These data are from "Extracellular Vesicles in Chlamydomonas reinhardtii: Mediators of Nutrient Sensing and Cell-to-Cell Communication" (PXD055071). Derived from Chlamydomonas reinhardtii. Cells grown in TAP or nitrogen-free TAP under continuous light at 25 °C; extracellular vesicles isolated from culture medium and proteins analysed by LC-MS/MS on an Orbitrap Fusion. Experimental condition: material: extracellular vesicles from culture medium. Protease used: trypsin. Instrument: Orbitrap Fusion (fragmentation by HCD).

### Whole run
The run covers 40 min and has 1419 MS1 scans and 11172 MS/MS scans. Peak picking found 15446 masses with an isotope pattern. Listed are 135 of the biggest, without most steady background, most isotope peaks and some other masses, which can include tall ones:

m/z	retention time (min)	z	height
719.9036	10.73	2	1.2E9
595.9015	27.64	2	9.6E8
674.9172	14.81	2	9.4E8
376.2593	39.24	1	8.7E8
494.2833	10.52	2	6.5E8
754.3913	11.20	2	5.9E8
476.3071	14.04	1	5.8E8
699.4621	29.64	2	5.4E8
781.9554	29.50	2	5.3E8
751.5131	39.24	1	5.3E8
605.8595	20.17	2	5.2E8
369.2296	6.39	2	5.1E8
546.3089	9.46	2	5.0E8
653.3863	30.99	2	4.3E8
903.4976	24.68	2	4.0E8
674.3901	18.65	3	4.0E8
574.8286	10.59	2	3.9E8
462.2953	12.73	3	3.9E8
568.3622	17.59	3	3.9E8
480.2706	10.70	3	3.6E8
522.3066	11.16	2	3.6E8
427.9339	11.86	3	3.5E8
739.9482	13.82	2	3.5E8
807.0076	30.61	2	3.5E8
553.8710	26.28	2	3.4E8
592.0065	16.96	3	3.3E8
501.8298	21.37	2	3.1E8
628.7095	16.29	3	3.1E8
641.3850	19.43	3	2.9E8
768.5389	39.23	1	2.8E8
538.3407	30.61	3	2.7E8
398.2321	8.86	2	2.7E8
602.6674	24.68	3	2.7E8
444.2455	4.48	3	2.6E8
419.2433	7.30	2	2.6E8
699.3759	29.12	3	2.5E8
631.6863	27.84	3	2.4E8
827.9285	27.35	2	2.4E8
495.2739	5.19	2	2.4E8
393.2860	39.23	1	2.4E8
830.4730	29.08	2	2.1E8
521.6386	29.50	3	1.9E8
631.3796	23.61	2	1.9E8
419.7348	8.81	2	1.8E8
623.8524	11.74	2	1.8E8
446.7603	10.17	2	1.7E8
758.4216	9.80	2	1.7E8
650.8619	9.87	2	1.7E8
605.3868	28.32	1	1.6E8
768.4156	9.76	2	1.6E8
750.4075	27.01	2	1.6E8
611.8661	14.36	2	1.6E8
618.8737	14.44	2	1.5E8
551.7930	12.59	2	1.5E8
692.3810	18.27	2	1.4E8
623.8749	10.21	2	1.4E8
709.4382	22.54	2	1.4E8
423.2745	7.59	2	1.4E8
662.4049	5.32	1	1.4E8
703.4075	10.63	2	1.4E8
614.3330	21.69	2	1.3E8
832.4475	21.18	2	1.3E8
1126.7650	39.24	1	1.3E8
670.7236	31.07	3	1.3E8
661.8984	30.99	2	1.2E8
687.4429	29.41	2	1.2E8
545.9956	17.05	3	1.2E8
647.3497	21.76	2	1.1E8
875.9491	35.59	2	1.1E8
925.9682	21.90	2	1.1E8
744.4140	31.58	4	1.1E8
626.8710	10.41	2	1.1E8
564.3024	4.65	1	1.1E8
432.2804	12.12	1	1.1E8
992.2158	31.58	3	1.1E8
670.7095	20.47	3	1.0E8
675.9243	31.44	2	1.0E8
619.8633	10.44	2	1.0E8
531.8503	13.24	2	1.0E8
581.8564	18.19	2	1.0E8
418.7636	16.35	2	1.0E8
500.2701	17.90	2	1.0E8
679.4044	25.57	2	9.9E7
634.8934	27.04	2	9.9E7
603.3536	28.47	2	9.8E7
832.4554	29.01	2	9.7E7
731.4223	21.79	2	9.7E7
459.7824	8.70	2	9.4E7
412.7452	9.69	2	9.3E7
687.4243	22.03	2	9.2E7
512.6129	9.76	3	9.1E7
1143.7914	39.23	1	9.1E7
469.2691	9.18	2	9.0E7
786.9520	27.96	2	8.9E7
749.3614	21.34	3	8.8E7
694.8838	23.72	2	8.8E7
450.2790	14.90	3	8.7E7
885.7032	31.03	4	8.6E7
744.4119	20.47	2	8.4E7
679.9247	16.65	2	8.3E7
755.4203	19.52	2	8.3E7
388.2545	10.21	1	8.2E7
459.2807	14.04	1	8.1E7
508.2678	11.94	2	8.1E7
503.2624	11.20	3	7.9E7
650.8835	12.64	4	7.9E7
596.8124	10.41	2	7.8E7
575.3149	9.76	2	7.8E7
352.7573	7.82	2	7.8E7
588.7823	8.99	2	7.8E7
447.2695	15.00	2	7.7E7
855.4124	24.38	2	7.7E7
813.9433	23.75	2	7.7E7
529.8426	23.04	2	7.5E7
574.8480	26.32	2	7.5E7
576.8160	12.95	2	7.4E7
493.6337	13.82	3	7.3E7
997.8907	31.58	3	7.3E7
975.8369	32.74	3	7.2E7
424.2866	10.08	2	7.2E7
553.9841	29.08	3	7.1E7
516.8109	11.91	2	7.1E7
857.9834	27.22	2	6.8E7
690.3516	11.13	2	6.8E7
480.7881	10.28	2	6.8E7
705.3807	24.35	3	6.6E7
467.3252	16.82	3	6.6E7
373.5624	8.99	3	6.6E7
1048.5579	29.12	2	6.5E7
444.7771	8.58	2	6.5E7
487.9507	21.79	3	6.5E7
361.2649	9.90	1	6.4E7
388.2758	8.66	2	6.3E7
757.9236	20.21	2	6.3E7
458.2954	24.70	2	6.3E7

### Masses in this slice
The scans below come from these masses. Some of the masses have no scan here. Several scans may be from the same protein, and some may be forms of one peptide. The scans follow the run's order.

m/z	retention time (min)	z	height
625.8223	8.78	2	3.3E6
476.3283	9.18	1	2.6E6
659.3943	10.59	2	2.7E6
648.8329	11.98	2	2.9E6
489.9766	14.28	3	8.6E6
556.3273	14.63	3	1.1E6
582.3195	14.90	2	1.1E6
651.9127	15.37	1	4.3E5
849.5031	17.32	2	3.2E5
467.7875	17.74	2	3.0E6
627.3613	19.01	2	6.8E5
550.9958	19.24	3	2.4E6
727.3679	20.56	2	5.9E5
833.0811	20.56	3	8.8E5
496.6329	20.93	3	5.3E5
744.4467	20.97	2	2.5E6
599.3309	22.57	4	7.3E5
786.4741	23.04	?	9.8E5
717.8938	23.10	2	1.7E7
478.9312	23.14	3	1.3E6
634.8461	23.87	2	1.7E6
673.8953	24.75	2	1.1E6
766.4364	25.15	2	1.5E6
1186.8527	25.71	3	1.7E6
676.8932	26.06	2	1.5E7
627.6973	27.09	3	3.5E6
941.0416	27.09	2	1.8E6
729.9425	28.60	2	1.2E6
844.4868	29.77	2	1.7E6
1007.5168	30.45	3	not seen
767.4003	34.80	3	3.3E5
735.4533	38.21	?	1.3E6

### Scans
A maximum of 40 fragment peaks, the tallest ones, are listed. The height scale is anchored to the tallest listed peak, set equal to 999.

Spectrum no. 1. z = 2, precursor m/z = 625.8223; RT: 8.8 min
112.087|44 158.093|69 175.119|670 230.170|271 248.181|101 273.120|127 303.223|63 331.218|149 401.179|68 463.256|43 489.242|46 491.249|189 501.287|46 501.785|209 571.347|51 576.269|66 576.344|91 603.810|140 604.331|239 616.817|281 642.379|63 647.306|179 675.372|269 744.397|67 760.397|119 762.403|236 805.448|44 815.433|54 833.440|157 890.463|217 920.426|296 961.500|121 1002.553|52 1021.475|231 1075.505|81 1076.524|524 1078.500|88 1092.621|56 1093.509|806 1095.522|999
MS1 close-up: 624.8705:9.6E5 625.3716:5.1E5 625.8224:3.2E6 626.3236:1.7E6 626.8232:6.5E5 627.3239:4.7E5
Sequence: [+229.1629]-TC[+57.0215]IASAGADR - 99%
Fragment matches: 175.119 = y1 | 489.242 = y5 | 576.269 = y6 | 647.306 = y7 | 760.397 = y8 | 920.426 = y9 | 331.218 = b1 | 491.249 = b2 | 604.331 = b3 | 675.372 = b4 | 762.403 = b5 | 833.440 = b6 | 890.463 = b7 | 961.500 = b8 | 1076.524 = b9 | 158.093 = y1-NH3 | 273.120 = y2-NH3 | 401.179 = y4-NH3 | 744.397 = b5-H2O | 815.433 = b6-H2O | 303.223 = a1 | 463.256 = a2 | 576.344 = a3 | 805.448 = a6 | 616.817 = prec-H2O^2 | 112.087 = imm R-NH3 | 230.170 = cleaved tag

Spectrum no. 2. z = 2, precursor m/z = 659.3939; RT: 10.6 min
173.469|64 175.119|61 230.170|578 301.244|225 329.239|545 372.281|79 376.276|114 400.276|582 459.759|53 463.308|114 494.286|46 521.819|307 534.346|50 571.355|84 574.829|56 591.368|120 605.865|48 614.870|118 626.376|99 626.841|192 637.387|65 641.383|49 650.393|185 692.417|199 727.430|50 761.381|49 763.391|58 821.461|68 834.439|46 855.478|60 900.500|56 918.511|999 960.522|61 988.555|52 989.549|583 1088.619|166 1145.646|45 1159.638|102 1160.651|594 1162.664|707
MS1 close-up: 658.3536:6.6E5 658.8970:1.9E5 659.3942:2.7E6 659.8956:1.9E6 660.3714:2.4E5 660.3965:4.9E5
Sequence: [+229.1629]-VAPETGASK[+229.1629] - 99%
Fragment matches: 376.276 = y1 | 463.308 = y2 | 534.346 = y3 | 591.368 = y4 | 692.417 = y5 | 821.461 = y6 | 918.511 = y7 | 459.759 = y7^2 | 989.549 = y8 | 329.239 = b1 | 400.276 = b2 | 626.376 = b4 | 855.478 = b7 | 900.500 = y7-H2O | 301.244 = a1 | 372.281 = a2 | 650.393 = prec-H2O^2 | 230.170 = cleaved tag

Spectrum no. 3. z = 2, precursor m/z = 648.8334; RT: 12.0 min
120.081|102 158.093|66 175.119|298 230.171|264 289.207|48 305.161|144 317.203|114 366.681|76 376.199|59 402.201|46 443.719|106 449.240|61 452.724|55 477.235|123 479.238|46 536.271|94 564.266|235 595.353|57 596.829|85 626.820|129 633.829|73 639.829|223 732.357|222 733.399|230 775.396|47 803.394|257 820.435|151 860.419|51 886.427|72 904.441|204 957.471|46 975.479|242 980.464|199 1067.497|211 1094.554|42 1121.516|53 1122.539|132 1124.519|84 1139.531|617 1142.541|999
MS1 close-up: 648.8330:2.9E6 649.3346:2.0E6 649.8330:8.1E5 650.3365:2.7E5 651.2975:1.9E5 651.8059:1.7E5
Sequence: [+229.1629]-SC[+57.0215]SPAATAFR - 99%
Fragment matches: 175.119 = y1 | 733.399 = y7 | 820.435 = y8 | 980.464 = y9 | 317.203 = b1 | 477.235 = b2 | 564.266 = b3 | 732.357 = b5 | 803.394 = b6 | 904.441 = b7 | 975.479 = b8 | 1122.539 = b9 | 158.093 = y1-NH3 | 305.161 = y2-NH3 | 376.199 = y3-NH3 | 886.427 = b7-H2O | 957.471 = b8-H2O | 289.207 = a1 | 449.240 = a2 | 536.271 = a3 | 775.396 = a6 | 1094.554 = a9 | 639.829 = prec-H2O^2 | 120.081 = imm F | 230.171 = cleaved tag

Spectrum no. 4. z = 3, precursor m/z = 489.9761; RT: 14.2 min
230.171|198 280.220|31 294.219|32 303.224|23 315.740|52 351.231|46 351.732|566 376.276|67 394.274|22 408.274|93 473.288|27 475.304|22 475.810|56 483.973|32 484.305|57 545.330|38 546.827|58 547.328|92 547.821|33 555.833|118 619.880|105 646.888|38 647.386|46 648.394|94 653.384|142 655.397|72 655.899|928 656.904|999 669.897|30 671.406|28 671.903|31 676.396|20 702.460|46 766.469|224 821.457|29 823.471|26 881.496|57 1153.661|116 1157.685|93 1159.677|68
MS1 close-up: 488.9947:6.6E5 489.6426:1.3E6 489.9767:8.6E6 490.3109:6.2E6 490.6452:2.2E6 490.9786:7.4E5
Sequence: [+229.1629]-DK[+229.1629]LGYGK[+229.1629] - 60%; or [+229.1629]-K[+229.1629]DLGYGK[+229.1629] - 20%
Fragment matches, assuming the first: 376.276 = y1 | 653.384 = y4 | 766.469 = y5 | 702.460 = b2 | 351.732 = b2^2 | 408.274 = b3^2 | 546.827 = b6^2 | 483.973 = prec-H2O^3 | 484.305 = prec-NH3^3 | 230.171 = cleaved tag

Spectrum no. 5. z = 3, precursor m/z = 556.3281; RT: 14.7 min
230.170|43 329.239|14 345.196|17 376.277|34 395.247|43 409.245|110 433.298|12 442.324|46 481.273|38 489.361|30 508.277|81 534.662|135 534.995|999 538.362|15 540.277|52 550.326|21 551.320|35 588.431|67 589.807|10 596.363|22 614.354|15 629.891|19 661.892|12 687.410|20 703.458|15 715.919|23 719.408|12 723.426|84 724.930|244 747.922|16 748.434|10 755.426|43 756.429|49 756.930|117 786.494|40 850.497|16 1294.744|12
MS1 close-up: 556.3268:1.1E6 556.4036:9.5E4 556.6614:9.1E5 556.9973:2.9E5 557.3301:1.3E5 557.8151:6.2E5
Sequence: [+229.1629]-DK[+229.1629]DM[+15.9949]DVLK[+229.1629] - 90%
Fragment matches: 376.277 = y1 | 489.361 = y2 | 588.431 = y3 | 703.458 = y4 | 850.497 = y5 | 661.892 = y7^2 | 345.196 = b1 | 409.245 = b3^2 | 540.277 = b5^2 | 589.807 = b6^2 | 786.494 = y5-CH4SO | 629.891 = y7-CH4SO^2 | 534.995 = prec-CH4SO^3 | 550.326 = prec-H2O^3 | 230.170 = cleaved tag

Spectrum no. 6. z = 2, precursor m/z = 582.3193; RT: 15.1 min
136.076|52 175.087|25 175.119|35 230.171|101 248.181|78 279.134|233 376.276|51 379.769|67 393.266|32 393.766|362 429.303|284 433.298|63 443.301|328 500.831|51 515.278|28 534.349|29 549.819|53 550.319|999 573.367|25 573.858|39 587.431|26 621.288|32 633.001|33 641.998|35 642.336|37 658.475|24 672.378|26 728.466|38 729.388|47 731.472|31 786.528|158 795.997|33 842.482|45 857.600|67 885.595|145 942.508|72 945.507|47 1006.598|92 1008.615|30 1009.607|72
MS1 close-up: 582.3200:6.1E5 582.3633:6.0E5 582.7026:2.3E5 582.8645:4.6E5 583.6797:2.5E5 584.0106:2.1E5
Sequence: [+229.1629]-EELAGLM[+15.9949]R - 90%
Fragment matches: 175.119 = y1 | 672.378 = b4 | 729.388 = b5 | 842.482 = b6 | 550.319 = prec-CH4SO^2 | 230.171 = cleaved tag

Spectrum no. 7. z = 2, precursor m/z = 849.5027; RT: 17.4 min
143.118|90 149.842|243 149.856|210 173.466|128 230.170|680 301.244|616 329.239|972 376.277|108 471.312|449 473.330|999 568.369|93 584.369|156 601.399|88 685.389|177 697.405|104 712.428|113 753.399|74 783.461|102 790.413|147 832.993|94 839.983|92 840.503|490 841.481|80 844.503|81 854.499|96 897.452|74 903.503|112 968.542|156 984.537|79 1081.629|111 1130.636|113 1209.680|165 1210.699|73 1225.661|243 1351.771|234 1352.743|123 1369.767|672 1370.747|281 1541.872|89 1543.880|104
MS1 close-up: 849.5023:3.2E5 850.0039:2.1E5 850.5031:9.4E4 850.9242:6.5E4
Sequence: unassigned

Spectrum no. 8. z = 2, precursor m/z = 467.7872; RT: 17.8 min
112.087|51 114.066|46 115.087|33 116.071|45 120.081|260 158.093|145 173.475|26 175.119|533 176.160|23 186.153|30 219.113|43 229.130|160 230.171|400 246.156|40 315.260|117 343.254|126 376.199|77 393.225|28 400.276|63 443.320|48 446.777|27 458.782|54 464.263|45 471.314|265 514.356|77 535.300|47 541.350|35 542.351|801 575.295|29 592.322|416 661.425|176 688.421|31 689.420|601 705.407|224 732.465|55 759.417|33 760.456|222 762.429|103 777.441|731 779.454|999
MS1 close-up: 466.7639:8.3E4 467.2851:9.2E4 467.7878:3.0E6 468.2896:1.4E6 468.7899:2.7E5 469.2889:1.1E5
Sequence: [+229.1629]-LGAAFAR - 99%
Fragment matches: 175.119 = y1 | 246.156 = y2 | 393.225 = y3 | 464.263 = y4 | 535.300 = y5 | 592.322 = y6 | 343.254 = b1 | 400.276 = b2 | 471.314 = b3 | 542.351 = b4 | 689.420 = b5 | 760.456 = b6 | 158.093 = y1-NH3 | 229.130 = y2-NH3 | 376.199 = y3-NH3 | 575.295 = y6-NH3 | 315.260 = a1 | 443.320 = a3 | 514.356 = a4 | 661.425 = a5 | 732.465 = a6 | 458.782 = prec-H2O^2 | 219.113 = AF internal | 112.087 = imm R-NH3 | 120.081 = imm F | 230.171 = cleaved tag

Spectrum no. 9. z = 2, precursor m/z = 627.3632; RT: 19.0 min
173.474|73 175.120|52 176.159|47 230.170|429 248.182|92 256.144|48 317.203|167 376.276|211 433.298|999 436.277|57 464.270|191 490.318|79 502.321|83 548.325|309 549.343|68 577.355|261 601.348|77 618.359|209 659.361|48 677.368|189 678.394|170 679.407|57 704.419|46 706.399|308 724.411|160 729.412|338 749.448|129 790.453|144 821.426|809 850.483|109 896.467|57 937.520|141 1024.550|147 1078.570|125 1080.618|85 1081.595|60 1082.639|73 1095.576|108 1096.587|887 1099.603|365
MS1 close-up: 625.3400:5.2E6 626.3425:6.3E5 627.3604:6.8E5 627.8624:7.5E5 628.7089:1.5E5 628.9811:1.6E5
Sequence: [+229.1629]-SFLEN[+0.9840]GK[+229.1629] - 99%
Fragment matches: 376.276 = y1 | 433.298 = y2 | 548.325 = y3 | 677.368 = y4 | 790.453 = y5 | 937.520 = y6 | 317.203 = b1 | 464.270 = b2 | 577.355 = b3 | 706.399 = b4 | 821.426 = b5 | 659.361 = y4-H2O | 436.277 = a2 | 618.359 = prec-H2O^2 | 230.170 = cleaved tag

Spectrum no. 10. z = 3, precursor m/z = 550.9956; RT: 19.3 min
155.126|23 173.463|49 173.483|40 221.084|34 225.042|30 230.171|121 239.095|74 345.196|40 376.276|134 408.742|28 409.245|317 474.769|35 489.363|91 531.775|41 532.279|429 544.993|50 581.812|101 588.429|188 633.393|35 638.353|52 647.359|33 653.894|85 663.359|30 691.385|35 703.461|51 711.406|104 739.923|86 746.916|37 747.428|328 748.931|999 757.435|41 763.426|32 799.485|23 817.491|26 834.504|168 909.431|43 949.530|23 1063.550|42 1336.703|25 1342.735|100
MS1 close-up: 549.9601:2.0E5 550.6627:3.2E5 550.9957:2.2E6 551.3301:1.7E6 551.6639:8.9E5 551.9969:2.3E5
Compared with scan 5, the neutral mass is about 16.00 Da lighter. Recurring here: that scan's b1, b3^2, y1, y2, y3 and y4. Moved by the same mass, divided by the ion's charge: that scan's b5^2 to 532.279, b6^2 to 581.812, y5 to 834.504, y7^2 to 653.894.
Sequence: [+229.1629]-DK[+229.1629]DMDVLK[+229.1629] - 99%
Fragment matches: 376.276 = y1 | 489.363 = y2 | 588.429 = y3 | 703.461 = y4 | 834.504 = y5 | 949.530 = y6 | 653.894 = y7^2 | 345.196 = b1 | 817.491 = b3 | 409.245 = b3^2 | 474.769 = b4^2 | 1063.550 = b5 | 532.279 = b5^2 | 581.812 = b6^2 | 638.353 = b7^2 | 408.742 = y5-H2O^2 | 799.485 = b3-H2O | 544.993 = prec-H2O^3 | 230.171 = cleaved tag

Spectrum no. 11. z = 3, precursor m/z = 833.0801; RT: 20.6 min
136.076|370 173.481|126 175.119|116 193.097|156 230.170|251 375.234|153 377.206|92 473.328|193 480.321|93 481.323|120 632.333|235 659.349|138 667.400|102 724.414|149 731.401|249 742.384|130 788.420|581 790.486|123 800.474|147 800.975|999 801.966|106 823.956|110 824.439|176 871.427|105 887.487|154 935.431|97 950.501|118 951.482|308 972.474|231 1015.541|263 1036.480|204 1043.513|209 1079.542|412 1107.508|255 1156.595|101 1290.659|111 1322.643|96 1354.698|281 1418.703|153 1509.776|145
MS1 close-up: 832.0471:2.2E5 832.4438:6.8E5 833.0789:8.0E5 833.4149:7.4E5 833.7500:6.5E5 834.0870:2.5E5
Sequence: [+229.1629]-M[+15.9949]PSAVGYQPTLATEM[+15.9949]GGLQER - 99%
Fragment matches: 175.119 = y1 | 659.349 = y6 | 935.431 = y8 | 1036.480 = y9 | 1107.508 = y10 | 1418.703 = y13 | 377.206 = b1 | 632.333 = b4 | 731.401 = b5 | 788.420 = b6 | 951.482 = b7 | 1079.542 = b8 | 742.384 = y7-CH4SO | 871.427 = y8-CH4SO | 972.474 = y9-CH4SO | 1043.513 = y10-CH4SO | 1156.595 = y11-CH4SO | 1354.698 = y13-CH4SO | 667.400 = b5-CH4SO | 887.487 = b7-CH4SO | 1015.541 = b8-CH4SO | 136.076 = imm Y | 230.170 = cleaved tag

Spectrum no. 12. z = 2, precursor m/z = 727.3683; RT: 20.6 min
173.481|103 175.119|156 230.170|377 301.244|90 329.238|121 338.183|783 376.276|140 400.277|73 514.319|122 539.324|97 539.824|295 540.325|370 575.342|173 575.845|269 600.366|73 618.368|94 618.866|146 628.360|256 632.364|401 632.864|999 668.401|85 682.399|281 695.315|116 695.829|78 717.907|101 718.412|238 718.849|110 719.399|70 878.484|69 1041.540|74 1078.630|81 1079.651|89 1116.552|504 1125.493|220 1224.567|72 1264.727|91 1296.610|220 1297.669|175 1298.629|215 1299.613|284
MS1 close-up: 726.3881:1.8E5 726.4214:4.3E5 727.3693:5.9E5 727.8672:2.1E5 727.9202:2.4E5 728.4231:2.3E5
Sequence: [+229.1629]-VANNPFEDYR - 99%
Fragment matches: 175.119 = y1 | 338.183 = y2 | 1125.493 = y9 | 329.238 = b1 | 400.277 = b2 | 514.319 = b3 | 628.360 = b4 | 1116.552 = b8 | 301.244 = a1 | 600.366 = a4 | 718.849 = prec-NH3^2 | 230.170 = cleaved tag

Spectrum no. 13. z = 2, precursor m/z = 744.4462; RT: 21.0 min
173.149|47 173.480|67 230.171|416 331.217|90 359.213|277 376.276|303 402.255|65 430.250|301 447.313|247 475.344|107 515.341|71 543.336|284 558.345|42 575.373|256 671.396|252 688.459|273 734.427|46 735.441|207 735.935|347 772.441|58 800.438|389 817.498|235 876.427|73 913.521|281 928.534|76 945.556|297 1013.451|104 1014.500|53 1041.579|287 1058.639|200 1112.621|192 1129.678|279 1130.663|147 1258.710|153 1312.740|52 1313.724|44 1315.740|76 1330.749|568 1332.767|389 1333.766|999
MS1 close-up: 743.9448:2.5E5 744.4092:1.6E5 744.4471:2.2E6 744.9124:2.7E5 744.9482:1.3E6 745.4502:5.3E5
Sequence: [+229.1629]-EALQELQAK[+229.1629] - 99%
Fragment matches: 376.276 = y1 | 447.313 = y2 | 575.373 = y3 | 688.459 = y4 | 817.498 = y5 | 945.556 = y6 | 1058.639 = y7 | 1129.678 = y8 | 359.213 = b1 | 430.250 = b2 | 543.336 = b3 | 671.396 = b4 | 800.438 = b5 | 913.521 = b6 | 1041.579 = b7 | 1112.621 = b8 | 558.345 = y3-NH3 | 928.534 = y6-NH3 | 331.217 = a1 | 402.255 = a2 | 515.341 = a3 | 772.441 = a5 | 735.441 = prec-H2O^2 | 735.935 = prec-NH3^2 | 230.171 = cleaved tag

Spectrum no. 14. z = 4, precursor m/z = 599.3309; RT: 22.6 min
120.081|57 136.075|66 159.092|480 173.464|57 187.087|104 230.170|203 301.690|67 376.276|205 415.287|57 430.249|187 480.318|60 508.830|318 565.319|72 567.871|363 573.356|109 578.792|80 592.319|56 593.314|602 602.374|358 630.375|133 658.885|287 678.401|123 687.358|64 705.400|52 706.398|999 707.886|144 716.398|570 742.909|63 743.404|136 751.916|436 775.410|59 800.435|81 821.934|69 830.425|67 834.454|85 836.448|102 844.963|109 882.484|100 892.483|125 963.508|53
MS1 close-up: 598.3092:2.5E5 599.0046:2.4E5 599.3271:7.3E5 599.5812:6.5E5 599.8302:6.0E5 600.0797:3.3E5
Sequence: [+229.1629]-AEYIWADGNEGK[+229.1629]PEK[+229.1629] - 99%
Fragment matches: 376.276 = y1 | 602.374 = y3 | 301.690 = y3^2 | 480.318 = y4^2 | 508.830 = y5^2 | 573.356 = y6^2 | 630.375 = y7^2 | 658.885 = y8^2 | 716.398 = y9^2 | 751.916 = y10^2 | 844.963 = y11^2 | 430.249 = b2 | 593.314 = b3 | 706.398 = b4 | 892.483 = b5 | 963.508 = b6 | 707.886 = y9-NH3^2 | 742.909 = y10-H2O^2 | 743.404 = y10-NH3^2 | 836.448 = y11-NH3^2 | 565.319 = a3 | 678.401 = a4 | 415.287 = GK[+229.1629] internal | 136.075 = imm Y | 159.092 = imm W | 230.170 = cleaved tag

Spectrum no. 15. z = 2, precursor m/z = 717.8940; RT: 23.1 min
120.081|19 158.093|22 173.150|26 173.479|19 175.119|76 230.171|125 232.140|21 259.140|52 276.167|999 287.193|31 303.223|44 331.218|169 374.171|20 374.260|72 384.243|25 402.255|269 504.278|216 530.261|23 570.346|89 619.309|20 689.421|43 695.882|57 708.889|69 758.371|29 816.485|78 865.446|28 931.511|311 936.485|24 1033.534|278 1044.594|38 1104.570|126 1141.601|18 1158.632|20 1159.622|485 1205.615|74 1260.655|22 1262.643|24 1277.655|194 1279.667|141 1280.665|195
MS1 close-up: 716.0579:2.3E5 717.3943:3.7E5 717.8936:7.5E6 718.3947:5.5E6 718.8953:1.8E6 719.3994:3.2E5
Sequence: [+229.1629]-TAPAFVDLDTR - 99%
Fragment matches: 175.119 = y1 | 276.167 = y2 | 504.278 = y4 | 619.309 = y5 | 865.446 = y7 | 936.485 = y8 | 1033.534 = y9 | 1104.570 = y10 | 331.218 = b1 | 402.255 = b2 | 570.346 = b4 | 816.485 = b6 | 931.511 = b7 | 1044.594 = b8 | 1159.622 = b9 | 158.093 = y1-NH3 | 259.140 = y2-NH3 | 374.171 = y3-NH3 | 384.243 = b2-H2O | 1141.601 = b9-H2O | 303.223 = a1 | 374.260 = a2 | 708.889 = prec-H2O^2 | 530.261 = PAFVD internal | 120.081 = imm F | 230.171 = cleaved tag

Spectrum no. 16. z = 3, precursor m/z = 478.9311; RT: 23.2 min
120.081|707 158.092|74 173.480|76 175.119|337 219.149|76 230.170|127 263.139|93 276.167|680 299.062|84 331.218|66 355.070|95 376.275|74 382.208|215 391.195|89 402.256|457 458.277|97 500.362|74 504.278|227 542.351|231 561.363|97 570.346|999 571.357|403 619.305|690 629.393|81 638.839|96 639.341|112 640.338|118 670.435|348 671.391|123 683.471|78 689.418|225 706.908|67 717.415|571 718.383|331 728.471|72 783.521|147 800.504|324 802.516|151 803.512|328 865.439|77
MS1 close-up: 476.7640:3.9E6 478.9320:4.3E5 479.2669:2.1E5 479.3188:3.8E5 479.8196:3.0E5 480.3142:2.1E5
The same neutral mass as scan 15, in a different charge state and at about the same time. Recurring here: that scan's b1, b2, b4, y1, y2, y4, y5 and y7.
Sequence: [+229.1629]-TAPAFVDLDTR - 99%
Fragment matches: 175.119 = y1 | 276.167 = y2 | 391.195 = y3 | 504.278 = y4 | 619.305 = y5 | 865.439 = y7 | 331.218 = b1 | 402.256 = b2 | 570.346 = b4 | 717.415 = b5 | 158.092 = y1-NH3 | 542.351 = a4 | 689.418 = a5 | 120.081 = imm F | 230.170 = cleaved tag

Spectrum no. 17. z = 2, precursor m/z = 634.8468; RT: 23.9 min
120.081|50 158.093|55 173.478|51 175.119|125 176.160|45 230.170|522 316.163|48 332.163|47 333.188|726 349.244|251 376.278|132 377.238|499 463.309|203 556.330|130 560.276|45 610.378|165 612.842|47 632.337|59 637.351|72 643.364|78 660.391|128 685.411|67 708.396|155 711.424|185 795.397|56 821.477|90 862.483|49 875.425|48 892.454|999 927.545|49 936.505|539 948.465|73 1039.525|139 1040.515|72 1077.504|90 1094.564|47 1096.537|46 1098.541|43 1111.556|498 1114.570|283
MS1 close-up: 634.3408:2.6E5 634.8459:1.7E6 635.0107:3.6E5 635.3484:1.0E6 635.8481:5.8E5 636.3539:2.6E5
Sequence: [+229.1629]-FPYALDTGR - 99%
Fragment matches: 175.119 = y1 | 333.188 = y3 | 632.337 = y6 | 795.397 = y7 | 892.454 = y8 | 377.238 = b1 | 637.351 = b3 | 708.396 = b4 | 821.477 = b5 | 936.505 = b6 | 1094.564 = b8 | 158.093 = y1-NH3 | 316.163 = y3-NH3 | 875.425 = y8-NH3 | 349.244 = a1 | 332.163 = PYA internal | 560.276 = PYALD internal | 120.081 = imm F | 230.170 = cleaved tag

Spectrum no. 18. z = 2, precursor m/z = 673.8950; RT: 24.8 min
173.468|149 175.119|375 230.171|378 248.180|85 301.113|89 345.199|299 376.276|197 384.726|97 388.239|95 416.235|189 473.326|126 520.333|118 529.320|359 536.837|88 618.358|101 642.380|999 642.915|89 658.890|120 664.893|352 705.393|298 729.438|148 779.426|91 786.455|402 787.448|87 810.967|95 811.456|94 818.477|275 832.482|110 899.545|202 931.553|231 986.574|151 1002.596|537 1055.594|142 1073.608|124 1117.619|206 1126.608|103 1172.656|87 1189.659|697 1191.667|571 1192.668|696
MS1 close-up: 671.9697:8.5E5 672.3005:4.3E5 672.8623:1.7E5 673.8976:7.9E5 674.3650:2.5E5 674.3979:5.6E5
Sequence: [+229.1629]-DALISGLSSVR - 99%
Fragment matches: 175.119 = y1 | 618.358 = y6 | 705.393 = y7 | 818.477 = y8 | 931.553 = y9 | 1002.596 = y10 | 345.199 = b1 | 416.235 = b2 | 529.320 = b3 | 729.438 = b5 | 786.455 = b6 | 899.545 = b7 | 986.574 = b8 | 1073.608 = b9 | 1055.594 = b9-H2O | 388.239 = a2 | 664.893 = prec-H2O^2 | 230.171 = cleaved tag

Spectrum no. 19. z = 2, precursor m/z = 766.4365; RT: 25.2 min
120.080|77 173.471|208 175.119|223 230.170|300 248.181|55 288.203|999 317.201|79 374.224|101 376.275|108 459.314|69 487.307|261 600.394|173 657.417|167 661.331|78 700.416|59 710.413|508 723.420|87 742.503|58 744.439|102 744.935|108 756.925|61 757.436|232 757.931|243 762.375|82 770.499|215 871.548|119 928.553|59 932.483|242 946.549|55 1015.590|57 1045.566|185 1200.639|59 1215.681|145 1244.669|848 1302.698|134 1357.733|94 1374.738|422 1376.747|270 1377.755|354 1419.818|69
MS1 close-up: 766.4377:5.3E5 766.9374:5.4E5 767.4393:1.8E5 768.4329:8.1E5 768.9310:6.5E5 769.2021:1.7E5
Sequence: [+229.1629]-SGLLGLTGSNDLR - 99%
Fragment matches: 175.119 = y1 | 288.203 = y2 | 661.331 = y6 | 762.375 = y7 | 932.483 = y9 | 1045.566 = y10 | 1215.681 = y12 | 317.201 = b1 | 374.224 = b2 | 487.307 = b3 | 600.394 = b4 | 657.417 = b5 | 770.499 = b6 | 871.548 = b7 | 1015.590 = b9 | 1244.669 = b11 | 459.314 = a3 | 742.503 = a6 | 757.436 = prec-H2O^2 | 757.931 = prec-NH3^2 | 230.170 = cleaved tag

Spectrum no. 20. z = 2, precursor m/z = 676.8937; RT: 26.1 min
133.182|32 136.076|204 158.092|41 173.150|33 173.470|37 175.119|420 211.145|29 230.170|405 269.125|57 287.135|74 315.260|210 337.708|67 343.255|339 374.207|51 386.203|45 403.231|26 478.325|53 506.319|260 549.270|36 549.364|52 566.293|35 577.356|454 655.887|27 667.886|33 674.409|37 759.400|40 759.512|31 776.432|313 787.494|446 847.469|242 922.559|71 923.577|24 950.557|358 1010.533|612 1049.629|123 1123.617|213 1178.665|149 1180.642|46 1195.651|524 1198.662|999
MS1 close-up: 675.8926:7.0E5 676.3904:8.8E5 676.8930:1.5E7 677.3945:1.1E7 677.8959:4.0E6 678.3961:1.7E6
Sequence: [+229.1629]-LYAPLYVER - 99%
Fragment matches: 175.119 = y1 | 403.231 = y3 | 566.293 = y4 | 776.432 = y6 | 847.469 = y7 | 1010.533 = y8 | 343.255 = b1 | 506.319 = b2 | 577.356 = b3 | 674.409 = b4 | 787.494 = b5 | 950.557 = b6 | 1049.629 = b7 | 1178.665 = b8 | 158.092 = y1-NH3 | 287.135 = y2-NH3 | 386.203 = y3-NH3 | 549.270 = y4-NH3 | 759.400 = y6-NH3 | 315.260 = a1 | 478.325 = a2 | 549.364 = a3 | 922.559 = a6 | 667.886 = prec-H2O^2 | 211.145 = PL internal | 374.207 = PLY internal | 136.076 = imm Y | 230.170 = cleaved tag

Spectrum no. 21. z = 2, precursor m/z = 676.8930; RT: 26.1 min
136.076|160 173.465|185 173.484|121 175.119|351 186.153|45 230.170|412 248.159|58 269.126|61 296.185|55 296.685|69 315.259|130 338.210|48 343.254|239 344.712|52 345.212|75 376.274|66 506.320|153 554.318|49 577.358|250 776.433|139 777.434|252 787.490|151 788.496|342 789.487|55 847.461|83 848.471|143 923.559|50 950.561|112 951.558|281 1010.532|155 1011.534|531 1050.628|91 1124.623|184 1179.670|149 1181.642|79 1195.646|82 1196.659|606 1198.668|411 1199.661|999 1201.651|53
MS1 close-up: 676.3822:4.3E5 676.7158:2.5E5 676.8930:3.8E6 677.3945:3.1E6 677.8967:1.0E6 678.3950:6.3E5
Same precursor as scan 20 and at about the same time. The peaks in common include scan 20's b2, b3, b5, b6, y1, y6, y7 and y8.
Sequence: [+229.1629]-LYAPLYVER - 99%
Fragment matches: 175.119 = y1 | 776.433 = y6 | 847.461 = y7 | 1010.532 = y8 | 343.254 = b1 | 506.320 = b2 | 577.358 = b3 | 787.490 = b5 | 950.561 = b6 | 315.259 = a1 | 136.076 = imm Y | 230.170 = cleaved tag

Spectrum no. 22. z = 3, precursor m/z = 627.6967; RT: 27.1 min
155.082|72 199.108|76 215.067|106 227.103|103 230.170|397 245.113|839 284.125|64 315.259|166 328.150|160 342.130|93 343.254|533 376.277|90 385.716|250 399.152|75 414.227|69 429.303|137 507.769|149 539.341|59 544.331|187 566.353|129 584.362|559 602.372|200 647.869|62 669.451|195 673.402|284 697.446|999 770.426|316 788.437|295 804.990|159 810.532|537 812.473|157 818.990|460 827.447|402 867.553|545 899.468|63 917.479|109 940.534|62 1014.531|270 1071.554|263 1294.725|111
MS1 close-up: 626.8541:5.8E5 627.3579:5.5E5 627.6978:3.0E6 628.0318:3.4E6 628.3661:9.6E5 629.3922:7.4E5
Sequence: [+229.1629]-IPGSILGPEDAK[+229.1629]PE - 99%
Fragment matches: 245.113 = y2 | 602.372 = y3 | 673.402 = y4 | 788.437 = y5 | 917.479 = y6 | 1014.531 = y7 | 507.769 = y7^2 | 1071.554 = y8 | 343.254 = b1 | 584.362 = b4 | 697.446 = b5 | 810.532 = b6 | 867.553 = b7 | 818.990 = b12^2 | 227.103 = y2-H2O | 770.426 = y5-H2O | 385.716 = y5-H2O^2 | 899.468 = y6-H2O | 566.353 = b4-H2O | 315.259 = a1 | 669.451 = a5 | 155.082 = PG internal | 284.125 = GPE internal | 342.130 = PED internal | 399.152 = GPED internal | 429.303 = AK[+229.1629] internal | 544.331 = DAK[+229.1629] internal | 230.170 = cleaved tag

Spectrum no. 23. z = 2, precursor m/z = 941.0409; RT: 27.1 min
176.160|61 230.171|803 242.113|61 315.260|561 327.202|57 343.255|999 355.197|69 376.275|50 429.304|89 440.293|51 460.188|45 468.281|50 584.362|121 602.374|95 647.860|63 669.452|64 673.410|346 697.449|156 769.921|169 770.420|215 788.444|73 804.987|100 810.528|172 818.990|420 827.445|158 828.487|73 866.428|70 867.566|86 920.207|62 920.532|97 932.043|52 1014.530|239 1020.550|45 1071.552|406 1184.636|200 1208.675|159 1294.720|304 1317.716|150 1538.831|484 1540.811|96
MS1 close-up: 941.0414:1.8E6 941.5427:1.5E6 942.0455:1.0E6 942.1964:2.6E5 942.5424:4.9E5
The same neutral mass as scan 22, in a different charge state and at about the same time. Shared peaks include that scan's b6, b7, b12^2, y3, y4, y5, y7 and y8.
Sequence: [+229.1629]-IPGSILGPEDAK[+229.1629]PE - 99%
Fragment matches: 602.374 = y3 | 673.410 = y4 | 788.444 = y5 | 1014.530 = y7 | 1071.552 = y8 | 1184.636 = y9 | 1538.831 = y13 | 769.921 = y13^2 | 343.255 = b1 | 584.362 = b4 | 697.449 = b5 | 810.528 = b6 | 867.566 = b7 | 1208.675 = b10 | 818.990 = b12^2 | 770.420 = y5-H2O | 315.260 = a1 | 669.452 = a5 | 932.043 = prec-H2O^2 | 242.113 = PGS internal | 355.197 = PGSI internal | 429.304 = AK[+229.1629] internal | 468.281 = PGSIL internal | 230.171 = cleaved tag

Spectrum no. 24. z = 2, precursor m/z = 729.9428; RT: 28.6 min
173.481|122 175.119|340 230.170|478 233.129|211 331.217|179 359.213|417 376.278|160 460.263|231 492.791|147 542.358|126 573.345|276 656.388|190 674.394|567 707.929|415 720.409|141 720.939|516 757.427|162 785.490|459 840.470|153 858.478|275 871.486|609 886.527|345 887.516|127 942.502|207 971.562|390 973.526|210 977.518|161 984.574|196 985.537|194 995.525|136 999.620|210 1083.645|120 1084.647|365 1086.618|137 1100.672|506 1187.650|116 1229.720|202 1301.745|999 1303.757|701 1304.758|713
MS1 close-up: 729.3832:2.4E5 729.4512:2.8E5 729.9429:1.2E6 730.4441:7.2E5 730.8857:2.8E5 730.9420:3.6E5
Sequence: [+229.1629]-ETLTPSLLLSR - 99%
Fragment matches: 175.119 = y1 | 785.490 = y7 | 999.620 = y9 | 1100.672 = y10 | 359.213 = b1 | 460.263 = b2 | 573.345 = b3 | 674.394 = b4 | 858.478 = b6 | 971.562 = b7 | 1084.647 = b8 | 1083.645 = y10-NH3 | 656.388 = b4-H2O | 840.470 = b6-H2O | 331.217 = a1 | 720.939 = prec-H2O^2 | 230.170 = cleaved tag

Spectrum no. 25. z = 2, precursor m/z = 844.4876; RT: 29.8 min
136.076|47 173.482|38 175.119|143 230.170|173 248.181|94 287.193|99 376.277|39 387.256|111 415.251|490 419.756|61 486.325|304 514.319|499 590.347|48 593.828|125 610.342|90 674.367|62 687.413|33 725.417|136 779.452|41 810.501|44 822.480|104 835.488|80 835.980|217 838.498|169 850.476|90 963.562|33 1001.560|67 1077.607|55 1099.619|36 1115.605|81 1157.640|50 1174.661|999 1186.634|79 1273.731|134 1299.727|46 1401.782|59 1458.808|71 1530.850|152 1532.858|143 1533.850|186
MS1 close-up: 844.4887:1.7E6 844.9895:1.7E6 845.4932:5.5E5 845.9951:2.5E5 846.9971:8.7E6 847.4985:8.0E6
Sequence: [+229.1629]-GQVPNIYNALTIR - 99%
Fragment matches: 175.119 = y1 | 687.413 = y6 | 850.476 = y7 | 963.562 = y8 | 1077.607 = y9 | 1174.661 = y10 | 1273.731 = y11 | 1401.782 = y12 | 287.193 = b1 | 415.251 = b2 | 514.319 = b3 | 725.417 = b5 | 838.498 = b6 | 1001.560 = b7 | 1115.605 = b8 | 1186.634 = b9 | 1299.727 = b10 | 1157.640 = y10-NH3 | 387.256 = a2 | 486.325 = a3 | 810.501 = a6 | 835.488 = prec-H2O^2 | 835.980 = prec-NH3^2 | 136.076 = imm Y | 230.170 = cleaved tag

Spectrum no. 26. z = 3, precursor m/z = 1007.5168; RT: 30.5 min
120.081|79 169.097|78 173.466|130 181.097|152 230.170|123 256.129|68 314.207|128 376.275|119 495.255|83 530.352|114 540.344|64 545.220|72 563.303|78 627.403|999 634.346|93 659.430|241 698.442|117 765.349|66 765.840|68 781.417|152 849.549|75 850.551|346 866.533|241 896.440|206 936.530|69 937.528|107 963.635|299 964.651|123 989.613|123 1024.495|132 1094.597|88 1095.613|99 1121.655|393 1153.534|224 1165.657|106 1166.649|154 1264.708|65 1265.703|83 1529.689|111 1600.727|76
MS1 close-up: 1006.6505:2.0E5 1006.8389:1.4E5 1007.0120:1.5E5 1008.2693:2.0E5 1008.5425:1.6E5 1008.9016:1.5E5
Sequence: [+229.1629]-EGFAFDQEFNDAPTVPASPAAPPGK[+229.1629] as its M+2 isotope - 99%
Fragment matches: 376.275 = y1 | 530.352 = y3 | 627.403 = y4 | 314.207 = y4^2 | 698.442 = y5 | 866.533 = y7 | 1121.655 = y10 | 563.303 = b3 | 634.346 = b4 | 781.417 = b5 | 896.440 = b6 | 1024.495 = b7 | 1153.534 = b8 | 1529.689 = b11 | 1600.727 = b12 | 936.530 = y8-NH3 | 169.097 = AP internal | 256.129 = PAS internal | 495.255 = PASPAA internal | 120.081 = imm F | 230.170 = cleaved tag | 937.528 = y8-NH3+i

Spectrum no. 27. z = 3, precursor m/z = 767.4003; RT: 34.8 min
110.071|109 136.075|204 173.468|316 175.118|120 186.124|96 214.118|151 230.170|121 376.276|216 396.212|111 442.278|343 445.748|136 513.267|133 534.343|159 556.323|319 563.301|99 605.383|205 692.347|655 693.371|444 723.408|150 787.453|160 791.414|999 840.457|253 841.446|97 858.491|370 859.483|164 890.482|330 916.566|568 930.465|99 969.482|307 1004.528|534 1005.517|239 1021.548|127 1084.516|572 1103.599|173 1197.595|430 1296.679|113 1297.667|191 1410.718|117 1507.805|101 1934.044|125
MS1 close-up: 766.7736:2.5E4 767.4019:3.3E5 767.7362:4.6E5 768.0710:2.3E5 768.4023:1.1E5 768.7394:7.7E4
Sequence: [+229.1629]-ADFEVVNVLDEFHNPGLR - 99%
Fragment matches: 175.118 = y1 | 442.278 = y4 | 556.323 = y5 | 693.371 = y6 | 840.457 = y7 | 969.482 = y8 | 1084.516 = y9 | 1197.595 = y10 | 1296.679 = y11 | 1410.718 = y12 | 563.301 = b3 | 692.347 = b4 | 791.414 = b5 | 890.482 = b6 | 1004.528 = b7 | 1103.599 = b8 | 186.124 = VN-CO internal | 214.118 = VN internal | 110.071 = imm H | 230.170 = cleaved tag

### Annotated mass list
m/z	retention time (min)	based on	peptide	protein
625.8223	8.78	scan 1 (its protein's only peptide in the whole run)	[+229.1629]-TC[+57.0215]IASAGADR	Uncharacterized protein (A0A2K3DI66) (rests on one peptide)
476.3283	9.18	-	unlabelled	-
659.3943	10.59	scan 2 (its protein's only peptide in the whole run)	[+229.1629]-VAPETGASK[+229.1629]	PGG domain-containing protein (A8IY23) (rests on one peptide)
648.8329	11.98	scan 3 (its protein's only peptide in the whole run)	[+229.1629]-SC[+57.0215]SPAATAFR	Pherophorin domain-containing protein (A0A2K3D939) (rests on one peptide)
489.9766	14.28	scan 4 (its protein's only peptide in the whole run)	[+229.1629]-DK[+229.1629]LGYGK[+229.1629] (uncertain)	Arsenite methyltransferase (A0A2K3D7F7), if the peptide is right (rests on one peptide)
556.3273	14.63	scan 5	[+229.1629]-DK[+229.1629]DM[+15.9949]DVLK[+229.1629]	Uncharacterized protein (A8J513)
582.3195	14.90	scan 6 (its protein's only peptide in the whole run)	[+229.1629]-EELAGLM[+15.9949]R	60S ribosomal protein L36 (A8JHU2) (rests on one peptide)
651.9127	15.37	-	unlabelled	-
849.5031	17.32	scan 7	unlabelled	-
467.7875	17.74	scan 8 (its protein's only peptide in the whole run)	[+229.1629]-LGAAFAR	F5/8 type C domain-containing protein (A0A2K3D7I5) (rests on one peptide)
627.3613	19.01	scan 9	[+229.1629]-SFLEN[+0.9840]GK[+229.1629]	WSC domain-containing protein (A0A2K3D216)
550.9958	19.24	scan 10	[+229.1629]-DK[+229.1629]DMDVLK[+229.1629]	Uncharacterized protein (A8J513)
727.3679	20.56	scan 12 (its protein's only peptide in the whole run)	[+229.1629]-VANNPFEDYR	Uncharacterized protein (A0A2K3E6E5) (rests on one peptide)
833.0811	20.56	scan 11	[+229.1629]-M[+15.9949]PSAVGYQPTLATEM[+15.9949]GGLQER	atpB
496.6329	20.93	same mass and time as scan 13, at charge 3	[+229.1629]-EALQELQAK[+229.1629]	Uncharacterized protein (A8J513)
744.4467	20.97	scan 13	[+229.1629]-EALQELQAK[+229.1629]	Uncharacterized protein (A8J513)
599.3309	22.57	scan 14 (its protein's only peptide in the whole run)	[+229.1629]-AEYIWADGNEGK[+229.1629]PEK[+229.1629]	GLN2 (rests on one peptide)
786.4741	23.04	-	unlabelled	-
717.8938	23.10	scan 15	[+229.1629]-TAPAFVDLDTR	atpB
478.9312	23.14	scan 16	[+229.1629]-TAPAFVDLDTR	atpB
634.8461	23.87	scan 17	[+229.1629]-FPYALDTGR	WSC domain-containing protein (A0A2K3D216)
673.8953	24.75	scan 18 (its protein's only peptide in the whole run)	[+229.1629]-DALISGLSSVR	Uncharacterized protein (A0A2K3DQB9) (rests on one peptide)
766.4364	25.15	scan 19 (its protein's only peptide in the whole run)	[+229.1629]-SGLLGLTGSNDLR	Probable acetate kinase (A0A2K3CPG8) (rests on one peptide)
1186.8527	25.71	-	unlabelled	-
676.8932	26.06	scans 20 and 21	[+229.1629]-LYAPLYVER	Uncharacterized protein (A8J513)
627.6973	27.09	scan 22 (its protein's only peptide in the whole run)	[+229.1629]-IPGSILGPEDAK[+229.1629]PE	COX90 (rests on one peptide)
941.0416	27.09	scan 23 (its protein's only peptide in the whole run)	[+229.1629]-IPGSILGPEDAK[+229.1629]PE	COX90 (rests on one peptide)
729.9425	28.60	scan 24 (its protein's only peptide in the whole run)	[+229.1629]-ETLTPSLLLSR	Peptidase M20 dimerisation domain-containing protein (A0A2K3CQS1) (rests on one peptide)
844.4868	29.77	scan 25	[+229.1629]-GQVPNIYNALTIR	atpB
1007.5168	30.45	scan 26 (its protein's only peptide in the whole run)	[+229.1629]-EGFAFDQEFNDAPTVPASPAAPPGK[+229.1629] as its M+2 isotope	SPARK domain-containing protein (A0A2K3CXS2) (rests on one peptide)
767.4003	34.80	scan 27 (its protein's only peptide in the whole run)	[+229.1629]-ADFEVVNVLDEFHNPGLR	Uncharacterized protein (A8HN52) (rests on one peptide)
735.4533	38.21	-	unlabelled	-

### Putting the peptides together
- Scans 5, 10, 13, 20 and 21: 3 peptides of Uncharacterized protein (CHLRE_09g416350v5, A8J513). These scans cover residues 39-47, 69-77 and 123-130 of its 334 residues.
- Scans 9 and 17: 2 peptides of WSC domain-containing protein (CHLRE_12g491952v5, A0A2K3D216). These scans cover residues 703-711 and 2551-2557 of its 2674 residues.
- Scans 11, 15, 16 and 25: 3 peptides of ATP synthase subunit beta, chloroplastic (atpB, P06541). These scans cover residues 28-40, 125-135 and 282-302 of its 481 residues.